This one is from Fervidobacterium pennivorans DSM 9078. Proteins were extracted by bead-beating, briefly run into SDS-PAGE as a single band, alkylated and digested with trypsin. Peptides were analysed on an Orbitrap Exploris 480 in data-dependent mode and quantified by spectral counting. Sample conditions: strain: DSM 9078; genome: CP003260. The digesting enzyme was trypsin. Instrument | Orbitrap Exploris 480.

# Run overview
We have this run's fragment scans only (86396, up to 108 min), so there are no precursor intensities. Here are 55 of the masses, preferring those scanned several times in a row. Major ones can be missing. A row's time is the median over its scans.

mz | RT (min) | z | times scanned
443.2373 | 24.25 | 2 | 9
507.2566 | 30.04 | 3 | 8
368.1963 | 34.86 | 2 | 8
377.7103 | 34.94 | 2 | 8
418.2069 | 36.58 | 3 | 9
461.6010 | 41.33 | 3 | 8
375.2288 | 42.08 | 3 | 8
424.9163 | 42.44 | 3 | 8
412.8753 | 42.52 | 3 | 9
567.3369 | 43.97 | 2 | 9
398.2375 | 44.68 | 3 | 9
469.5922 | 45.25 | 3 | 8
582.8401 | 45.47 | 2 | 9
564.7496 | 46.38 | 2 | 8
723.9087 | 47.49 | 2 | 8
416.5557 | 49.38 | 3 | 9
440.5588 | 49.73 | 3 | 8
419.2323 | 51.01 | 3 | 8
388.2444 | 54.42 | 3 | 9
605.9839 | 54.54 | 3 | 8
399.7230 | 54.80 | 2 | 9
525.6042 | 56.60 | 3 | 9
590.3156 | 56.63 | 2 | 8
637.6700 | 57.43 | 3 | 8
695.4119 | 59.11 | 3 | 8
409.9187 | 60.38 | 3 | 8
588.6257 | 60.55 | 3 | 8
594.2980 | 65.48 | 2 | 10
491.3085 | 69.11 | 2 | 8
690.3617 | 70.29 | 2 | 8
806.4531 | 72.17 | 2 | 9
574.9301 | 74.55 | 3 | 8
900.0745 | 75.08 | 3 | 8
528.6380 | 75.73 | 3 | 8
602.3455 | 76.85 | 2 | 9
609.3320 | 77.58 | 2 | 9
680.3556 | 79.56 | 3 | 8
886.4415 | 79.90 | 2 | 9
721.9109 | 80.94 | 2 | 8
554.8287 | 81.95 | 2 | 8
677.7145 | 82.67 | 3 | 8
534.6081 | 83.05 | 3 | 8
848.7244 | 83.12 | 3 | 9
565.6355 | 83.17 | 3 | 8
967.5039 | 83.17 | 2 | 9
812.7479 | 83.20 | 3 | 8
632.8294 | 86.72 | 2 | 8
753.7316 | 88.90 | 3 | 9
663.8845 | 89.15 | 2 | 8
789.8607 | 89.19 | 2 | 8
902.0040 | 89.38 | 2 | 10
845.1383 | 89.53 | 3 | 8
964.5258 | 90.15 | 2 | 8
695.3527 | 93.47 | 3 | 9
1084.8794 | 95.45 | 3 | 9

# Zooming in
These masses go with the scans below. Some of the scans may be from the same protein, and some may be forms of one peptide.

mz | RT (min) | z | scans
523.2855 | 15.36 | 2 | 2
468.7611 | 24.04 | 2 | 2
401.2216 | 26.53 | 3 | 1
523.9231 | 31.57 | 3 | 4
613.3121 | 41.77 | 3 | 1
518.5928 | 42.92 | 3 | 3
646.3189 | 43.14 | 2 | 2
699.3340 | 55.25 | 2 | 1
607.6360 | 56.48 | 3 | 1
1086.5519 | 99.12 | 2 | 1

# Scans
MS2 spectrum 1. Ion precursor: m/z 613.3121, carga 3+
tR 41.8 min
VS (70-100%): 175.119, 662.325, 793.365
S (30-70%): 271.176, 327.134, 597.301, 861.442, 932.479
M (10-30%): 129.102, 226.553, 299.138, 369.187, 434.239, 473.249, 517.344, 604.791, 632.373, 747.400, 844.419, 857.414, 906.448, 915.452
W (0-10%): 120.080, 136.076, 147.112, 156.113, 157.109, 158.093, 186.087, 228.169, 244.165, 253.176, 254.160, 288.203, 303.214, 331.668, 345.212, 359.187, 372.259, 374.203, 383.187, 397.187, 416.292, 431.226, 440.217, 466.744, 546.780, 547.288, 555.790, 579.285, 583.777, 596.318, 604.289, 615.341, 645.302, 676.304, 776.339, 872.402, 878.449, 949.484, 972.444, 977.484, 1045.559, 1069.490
Assignment: QRYVDMIANDDTIKR 99%
From: Lysine--tRNA ligase (lysS, H9UDF1)
Assignments: 175.119 -> y(1), 303.214 -> y(2), 517.344 -> y(4), 632.373 -> y(5), 747.400 -> y(6), 374.203 -> y(6)++, 861.442 -> y(7), 431.226 -> y(7)++, 932.479 -> y(8), 466.744 -> y(8)++, 1045.559 -> y(9), 662.325 -> b(5), 331.668 -> b(5)++, 793.365 -> b(6), 397.187 -> b(6)++, 906.448 -> b(7), 977.484 -> b(8), 157.109 -> y(1)-H2O, 158.093 -> y(1)-NH3, 615.341 -> y(5)-NH3, 844.419 -> y(7)-NH3, 915.452 -> y(8)-NH3, 645.302 -> b(5)-NH3, 776.339 -> b(6)-NH3, 878.449 -> a(7), 186.087 -> internal AN, 136.076 -> imm Y

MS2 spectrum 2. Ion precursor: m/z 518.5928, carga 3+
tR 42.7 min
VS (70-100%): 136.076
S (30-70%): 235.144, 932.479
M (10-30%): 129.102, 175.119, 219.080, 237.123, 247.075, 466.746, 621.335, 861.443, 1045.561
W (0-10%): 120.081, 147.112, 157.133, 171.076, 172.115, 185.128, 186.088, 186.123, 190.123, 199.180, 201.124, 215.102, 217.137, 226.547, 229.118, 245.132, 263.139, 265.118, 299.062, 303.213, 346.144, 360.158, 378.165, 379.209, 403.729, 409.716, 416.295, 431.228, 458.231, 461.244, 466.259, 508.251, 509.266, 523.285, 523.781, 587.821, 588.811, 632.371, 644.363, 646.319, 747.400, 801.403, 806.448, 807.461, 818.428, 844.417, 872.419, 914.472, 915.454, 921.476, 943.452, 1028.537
Against scan 1, the neutral mass is about 284.16 Da lighter. Shared peaks include that scan's y(2), y(5), y(6), y(7), y(7)++, y(8), y(8)++ and y(9). Moved by the same mass: that scan's b(5) to 378.165 (b(3) here).
Assignment: YVDMIANDDTIKR 99%
From: Lysine--tRNA ligase (lysS, H9UDF1)
Assignments: 175.119 -> y(1), 303.213 -> y(2), 416.295 -> y(3), 632.371 -> y(5), 747.400 -> y(6), 861.443 -> y(7), 431.228 -> y(7)++, 932.479 -> y(8), 466.746 -> y(8)++, 1045.561 -> y(9), 523.285 -> y(9)++, 588.811 -> y(10)++, 646.319 -> y(11)++, 263.139 -> b(2), 378.165 -> b(3), 844.417 -> y(7)-NH3, 914.472 -> y(8)-H2O, 915.454 -> y(8)-NH3, 458.231 -> y(8)-NH3++, 1028.537 -> y(9)-NH3, 245.132 -> b(2)-H2O, 360.158 -> b(3)-H2O, 235.144 -> a(2), 157.133 -> internal IA-CO, 185.128 -> internal IA, 186.088 -> internal AN, 215.102 -> internal VD, 219.080 -> internal DM-CO, 247.075 -> internal DM, 346.144 -> internal VDM, 136.076 -> imm Y

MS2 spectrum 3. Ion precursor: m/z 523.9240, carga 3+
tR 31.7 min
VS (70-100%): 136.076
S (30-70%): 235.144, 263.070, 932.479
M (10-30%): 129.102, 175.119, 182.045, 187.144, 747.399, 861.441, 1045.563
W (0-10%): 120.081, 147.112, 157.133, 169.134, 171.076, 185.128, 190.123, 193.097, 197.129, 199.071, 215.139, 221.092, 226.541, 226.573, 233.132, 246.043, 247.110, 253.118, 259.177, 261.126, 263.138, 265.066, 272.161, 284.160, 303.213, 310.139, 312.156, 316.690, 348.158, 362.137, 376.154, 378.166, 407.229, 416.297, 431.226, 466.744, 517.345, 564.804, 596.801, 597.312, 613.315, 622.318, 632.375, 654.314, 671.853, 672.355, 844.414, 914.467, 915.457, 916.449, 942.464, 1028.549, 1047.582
Against scan 2, this peptide measures about 15.99 Da heavier. The peaks in common include scan 2's y(3), y(5), y(6), y(7), y(7)++, y(8), y(8)++ and y(9). Shifted by that mass, divided by the ion's charge: that scan's y(10)++ to 596.801, y(11)++ to 654.314.
Assignment: YVDM(+15.99)IANDDTIKR 99%
From: Lysine--tRNA ligase (lysS, H9UDF1)
Assignments: 175.119 -> y(1), 303.213 -> y(2), 416.297 -> y(3), 517.345 -> y(4), 259.177 -> y(4)++, 632.375 -> y(5), 316.690 -> y(5)++, 747.399 -> y(6), 861.441 -> y(7), 431.226 -> y(7)++, 932.479 -> y(8), 466.744 -> y(8)++, 1045.563 -> y(9), 596.801 -> y(10)++, 654.314 -> y(11)++, 263.138 -> b(2), 378.166 -> b(3), 844.414 -> y(7)-NH3, 914.467 -> y(8)-H2O, 915.457 -> y(8)-NH3, 564.804 -> y(10)-CH4SO++, 622.318 -> y(11)-CH4SO++, 235.144 -> a(2), 157.133 -> internal IA-CO, 185.128 -> internal IA, 187.144 -> internal TI-CO, 197.129 -> internal TI-H2O, 215.139 -> internal TI, 233.132 -> internal M(+15.99)I-CO, 261.126 -> internal M(+15.99)I, 263.070 -> internal DM(+15.99), 362.137 -> internal VDM(+15.99), 376.154 -> internal DM(+15.99)I, 136.076 -> imm Y

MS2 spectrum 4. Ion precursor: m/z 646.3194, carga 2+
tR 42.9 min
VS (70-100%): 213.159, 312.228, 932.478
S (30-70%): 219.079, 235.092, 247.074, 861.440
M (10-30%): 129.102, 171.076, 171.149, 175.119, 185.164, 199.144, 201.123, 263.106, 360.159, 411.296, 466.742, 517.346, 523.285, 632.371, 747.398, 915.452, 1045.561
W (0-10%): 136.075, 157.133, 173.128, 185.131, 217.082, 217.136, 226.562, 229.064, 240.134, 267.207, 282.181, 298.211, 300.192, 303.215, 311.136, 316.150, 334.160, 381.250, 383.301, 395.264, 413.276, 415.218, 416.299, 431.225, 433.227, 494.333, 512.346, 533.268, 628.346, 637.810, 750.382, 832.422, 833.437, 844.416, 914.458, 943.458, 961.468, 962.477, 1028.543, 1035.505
Compared with scan 2, this peptide measures about 262.13 Da lighter. The peaks in common include that scan's y(5), y(6), y(7), y(7)++, y(8), y(8)++, y(9) and y(9)++.
Assignment: DMIANDDTIKR 99%
From: Lysine--tRNA ligase (lysS, H9UDF1)
Assignments: 175.119 -> y(1), 303.215 -> y(2), 416.299 -> y(3), 517.346 -> y(4), 632.371 -> y(5), 747.398 -> y(6), 861.440 -> y(7), 431.225 -> y(7)++, 932.478 -> y(8), 466.742 -> y(8)++, 1045.561 -> y(9), 523.285 -> y(9)++, 247.074 -> b(2), 360.159 -> b(3), 844.416 -> y(7)-NH3, 915.452 -> y(8)-NH3, 1028.543 -> y(9)-NH3, 229.064 -> b(2)-H2O, 219.079 -> a(2), 637.810 -> precursor-NH3++, 217.082 -> internal DT

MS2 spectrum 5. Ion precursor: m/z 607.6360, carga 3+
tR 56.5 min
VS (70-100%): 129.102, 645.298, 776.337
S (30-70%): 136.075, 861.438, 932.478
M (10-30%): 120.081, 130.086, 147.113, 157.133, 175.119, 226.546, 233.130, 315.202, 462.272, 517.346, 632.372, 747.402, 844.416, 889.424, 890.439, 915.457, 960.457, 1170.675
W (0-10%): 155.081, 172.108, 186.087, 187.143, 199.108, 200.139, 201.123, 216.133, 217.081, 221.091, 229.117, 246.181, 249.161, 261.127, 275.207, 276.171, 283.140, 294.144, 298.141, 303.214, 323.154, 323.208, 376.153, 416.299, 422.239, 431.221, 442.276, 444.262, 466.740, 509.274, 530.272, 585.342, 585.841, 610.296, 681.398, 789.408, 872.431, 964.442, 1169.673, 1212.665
Compared with scan 1, this peptide measures about 17.03 Da lighter. The peaks in common include scan 1's y(2), y(4), y(5), y(6), y(7), y(7)++, y(8) and y(8)++. Shifted by that mass, divided by the ion's charge: that scan's b(5) to 645.298, b(5)++ to 323.154, b(6) to 776.337, b(7) to 889.424, b(8) to 960.457.
Assignment: (-17.03)-QRYVDMIANDDTIKR 99%
From: Lysine--tRNA ligase (lysS, H9UDF1)
Assignments: 175.119 -> y(1), 303.214 -> y(2), 416.299 -> y(3), 517.346 -> y(4), 632.372 -> y(5), 747.402 -> y(6), 861.438 -> y(7), 431.221 -> y(7)++, 932.478 -> y(8), 466.740 -> y(8)++, 530.272 -> b(4), 645.298 -> b(5), 323.154 -> b(5)++, 776.337 -> b(6), 889.424 -> b(7), 960.457 -> b(8), 200.139 -> y(3)-NH3++, 844.416 -> y(7)-NH3, 915.457 -> y(8)-NH3, 186.087 -> internal AN, 217.081 -> internal DT, 136.075 -> imm Y

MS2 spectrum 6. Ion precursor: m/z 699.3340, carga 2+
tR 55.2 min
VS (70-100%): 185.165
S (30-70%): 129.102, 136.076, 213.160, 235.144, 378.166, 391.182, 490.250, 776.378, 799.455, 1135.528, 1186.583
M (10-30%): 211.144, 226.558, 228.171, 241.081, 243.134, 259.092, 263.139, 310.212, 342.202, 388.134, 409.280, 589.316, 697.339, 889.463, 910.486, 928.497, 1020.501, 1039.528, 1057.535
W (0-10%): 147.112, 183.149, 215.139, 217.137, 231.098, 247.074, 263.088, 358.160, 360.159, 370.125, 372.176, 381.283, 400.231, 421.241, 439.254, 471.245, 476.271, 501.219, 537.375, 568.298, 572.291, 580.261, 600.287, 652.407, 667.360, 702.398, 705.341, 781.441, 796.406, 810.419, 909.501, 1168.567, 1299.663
Against scan 2, this peptide measures about 156.10 Da lighter. The peaks in common include scan 2's b(2) and b(3). Moved by the same mass: scan 2's y(2) to 147.112 (y(1) here), y(5) to 476.271 (y(4) here), y(7) to 705.341 (y(6) here), y(8) to 776.378 (y(7) here), y(9) to 889.463 (y(8) here).
Assignment: YVDMIANDDTIK 99%
From: Lysine--tRNA ligase (lysS, H9UDF1)
Assignments: 147.112 -> y(1), 476.271 -> y(4), 705.341 -> y(6), 776.378 -> y(7), 889.463 -> y(8), 1020.501 -> y(9), 1135.528 -> y(10), 263.139 -> b(2), 378.166 -> b(3), 129.102 -> y(1)-H2O, 360.159 -> b(3)-H2O, 235.144 -> a(2), 136.076 -> imm Y

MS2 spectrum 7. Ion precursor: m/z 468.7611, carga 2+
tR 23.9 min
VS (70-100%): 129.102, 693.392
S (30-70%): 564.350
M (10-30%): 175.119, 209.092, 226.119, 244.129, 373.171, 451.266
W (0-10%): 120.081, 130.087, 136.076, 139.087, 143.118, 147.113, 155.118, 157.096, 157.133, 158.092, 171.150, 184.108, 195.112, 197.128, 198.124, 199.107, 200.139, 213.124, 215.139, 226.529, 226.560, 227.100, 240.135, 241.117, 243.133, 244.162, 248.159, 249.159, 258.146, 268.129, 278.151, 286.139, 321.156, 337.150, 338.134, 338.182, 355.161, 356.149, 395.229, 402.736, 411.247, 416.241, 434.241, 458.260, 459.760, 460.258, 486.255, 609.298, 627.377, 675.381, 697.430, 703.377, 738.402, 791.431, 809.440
Assignment: DKEILYR 99%
From: Lysine--tRNA ligase (lysS, H9UDF1)
Assignments: 175.119 -> y(1), 338.182 -> y(2), 451.266 -> y(3), 564.350 -> y(4), 693.392 -> y(5), 411.247 -> y(6)++, 244.129 -> b(2), 373.171 -> b(3), 486.255 -> b(4), 158.092 -> y(1)-NH3, 321.156 -> y(2)-NH3, 434.241 -> y(3)-NH3, 675.381 -> y(5)-H2O, 402.736 -> y(6)-NH3++, 226.119 -> b(2)-H2O, 227.100 -> b(2)-NH3, 355.161 -> b(3)-H2O, 356.149 -> b(3)-NH3, 458.260 -> a(4), 459.760 -> precursor-H2O++, 215.139 -> internal EI-CO, 240.135 -> internal KE-H2O, 243.133 -> internal EI, 258.146 -> internal KE, 136.076 -> imm Y
Likely interfering peptide: KATLEFTK (2+, m/z 469.27): 147.113 -> y(1), 200.139 -> b(2), 248.159 -> y(2), 395.229 -> y(3), 738.402 -> y(6), 791.431 -> b(7), 809.440 -> y(7)

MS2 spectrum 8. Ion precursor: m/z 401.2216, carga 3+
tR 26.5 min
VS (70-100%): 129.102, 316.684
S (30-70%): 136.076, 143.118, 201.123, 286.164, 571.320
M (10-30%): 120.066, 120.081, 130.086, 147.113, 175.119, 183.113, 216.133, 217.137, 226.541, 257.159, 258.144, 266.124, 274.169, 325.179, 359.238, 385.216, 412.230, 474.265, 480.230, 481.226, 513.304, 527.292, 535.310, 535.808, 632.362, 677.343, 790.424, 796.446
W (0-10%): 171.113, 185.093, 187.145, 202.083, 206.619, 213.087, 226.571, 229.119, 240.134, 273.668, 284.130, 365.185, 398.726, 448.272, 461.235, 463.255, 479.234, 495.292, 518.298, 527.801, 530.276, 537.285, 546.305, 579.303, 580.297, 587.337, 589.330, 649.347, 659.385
Assignment: MIREFLHQK 99%
From: Lysine--tRNA ligase (lysS, H9UDF1)
Assignments: 147.113 -> y(1), 412.230 -> y(3), 206.619 -> y(3)++, 535.808 -> y(8)++, 530.276 -> b(4), 677.343 -> b(5), 790.424 -> b(6), 129.102 -> y(1)-H2O, 130.086 -> y(1)-NH3, 257.159 -> y(2)-H2O, 258.144 -> y(2)-NH3, 527.292 -> y(8)-NH3++, 217.137 -> a(2), 649.347 -> a(5), 546.305 -> internal IREF, 120.081 -> imm F

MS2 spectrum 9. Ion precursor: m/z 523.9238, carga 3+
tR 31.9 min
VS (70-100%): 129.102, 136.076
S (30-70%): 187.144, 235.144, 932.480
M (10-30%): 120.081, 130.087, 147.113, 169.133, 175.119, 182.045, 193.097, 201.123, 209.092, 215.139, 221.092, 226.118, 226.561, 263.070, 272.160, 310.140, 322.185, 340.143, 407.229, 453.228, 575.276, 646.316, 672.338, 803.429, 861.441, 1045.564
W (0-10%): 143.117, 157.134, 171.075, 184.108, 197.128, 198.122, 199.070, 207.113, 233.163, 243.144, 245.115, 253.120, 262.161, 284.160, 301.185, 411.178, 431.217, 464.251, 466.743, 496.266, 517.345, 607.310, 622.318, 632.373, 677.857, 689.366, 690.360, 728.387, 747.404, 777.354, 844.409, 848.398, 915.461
Same precursor as scan 3 and at about the same time. Recurring here: that scan's y(1), y(4), y(5), y(6), y(7), y(8), y(8)++ and y(9).
Assignment: YVDM(+15.99)IANDDTIKR 99%
From: Lysine--tRNA ligase (lysS, H9UDF1)
Assignments: 175.119 -> y(1), 517.345 -> y(4), 632.373 -> y(5), 747.404 -> y(6), 861.441 -> y(7), 932.480 -> y(8), 466.743 -> y(8)++, 1045.564 -> y(9), 844.409 -> y(7)-NH3, 915.461 -> y(8)-NH3, 235.144 -> a(2), 136.076 -> imm Y

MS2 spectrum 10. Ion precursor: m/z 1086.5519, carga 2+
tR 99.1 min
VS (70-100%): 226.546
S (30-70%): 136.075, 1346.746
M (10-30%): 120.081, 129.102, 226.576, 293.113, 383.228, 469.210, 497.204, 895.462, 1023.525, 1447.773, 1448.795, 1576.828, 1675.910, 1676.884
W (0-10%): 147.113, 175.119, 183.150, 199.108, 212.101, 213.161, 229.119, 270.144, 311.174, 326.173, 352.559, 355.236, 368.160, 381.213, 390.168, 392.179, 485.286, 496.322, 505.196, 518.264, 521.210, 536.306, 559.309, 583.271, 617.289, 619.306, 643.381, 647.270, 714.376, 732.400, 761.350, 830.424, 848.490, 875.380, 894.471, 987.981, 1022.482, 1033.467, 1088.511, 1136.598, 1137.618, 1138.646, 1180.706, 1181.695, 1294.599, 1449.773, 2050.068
Assignment: GFYEVETPILQYLTGGASAR 99%
From: Lysine--tRNA ligase (lysS, H9UDF1)
Assignments: 175.119 -> y(1), 518.264 -> y(6), 619.306 -> y(7), 732.400 -> y(8), 895.462 -> y(9), 1023.525 -> y(10), 1136.598 -> y(11), 1346.746 -> y(13), 1447.773 -> y(14), 1576.828 -> y(15), 1675.910 -> y(16), 368.160 -> b(3), 497.204 -> b(4), 714.376 -> y(8)-H2O, 894.471 -> y(17)-NH3++, 469.210 -> a(4), 355.236 -> internal ILQ, 392.179 -> internal YEV, 120.081 -> imm F, 136.075 -> imm Y

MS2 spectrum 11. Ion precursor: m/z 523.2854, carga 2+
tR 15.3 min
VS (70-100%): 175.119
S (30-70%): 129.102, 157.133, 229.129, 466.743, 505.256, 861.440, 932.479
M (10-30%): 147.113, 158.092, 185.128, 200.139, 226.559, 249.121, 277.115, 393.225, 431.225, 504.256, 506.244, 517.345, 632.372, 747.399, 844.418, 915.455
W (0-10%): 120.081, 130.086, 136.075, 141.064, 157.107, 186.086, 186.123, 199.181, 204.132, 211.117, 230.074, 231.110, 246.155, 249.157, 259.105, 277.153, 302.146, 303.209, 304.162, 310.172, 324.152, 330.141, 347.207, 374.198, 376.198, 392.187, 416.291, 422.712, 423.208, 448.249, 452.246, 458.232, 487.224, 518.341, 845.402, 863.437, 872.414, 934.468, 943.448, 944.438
Relative to scan 4, the neutral mass is about 246.07 Da lighter. The peaks in common include scan 4's y(1), y(4), y(5), y(6), y(7), y(7)++, y(8) and y(8)++.
Assignment: IANDDTIKR 99%
From: Lysine--tRNA ligase (lysS, H9UDF1)
Assignments: 175.119 -> y(1), 517.345 -> y(4), 632.372 -> y(5), 747.399 -> y(6), 861.440 -> y(7), 431.225 -> y(7)++, 932.479 -> y(8), 466.743 -> y(8)++, 185.128 -> b(2), 157.107 -> y(1)-H2O, 158.092 -> y(1)-NH3, 844.418 -> y(7)-NH3, 422.712 -> y(7)-NH3++, 915.455 -> y(8)-NH3, 458.232 -> y(8)-NH3++, 157.133 -> a(2), 186.086 -> internal AN

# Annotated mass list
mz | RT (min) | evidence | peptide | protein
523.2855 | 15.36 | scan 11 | IANDDTIKR | lysS
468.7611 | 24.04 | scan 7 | DKEILYR | lysS
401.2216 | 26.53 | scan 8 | MIREFLHQK | lysS
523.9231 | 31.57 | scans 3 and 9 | YVDM(+15.99)IANDDTIKR | lysS
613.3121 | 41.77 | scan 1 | QRYVDMIANDDTIKR | lysS
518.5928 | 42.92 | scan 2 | YVDMIANDDTIKR | lysS
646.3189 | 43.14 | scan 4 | DMIANDDTIKR | lysS
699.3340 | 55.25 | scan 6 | YVDMIANDDTIK | lysS
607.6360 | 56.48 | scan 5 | (-17.03)-QRYVDMIANDDTIKR | lysS
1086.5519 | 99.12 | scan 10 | GFYEVETPILQYLTGGASAR | lysS

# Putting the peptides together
- Scans 1, 2, 3, 4, 5, 6, 7, 8, 9, 10 and 11: 8 peptides of Lysine--tRNA ligase (lysS, H9UDF1). These scans cover residues 146-167 and 177-205 of its 505 residues.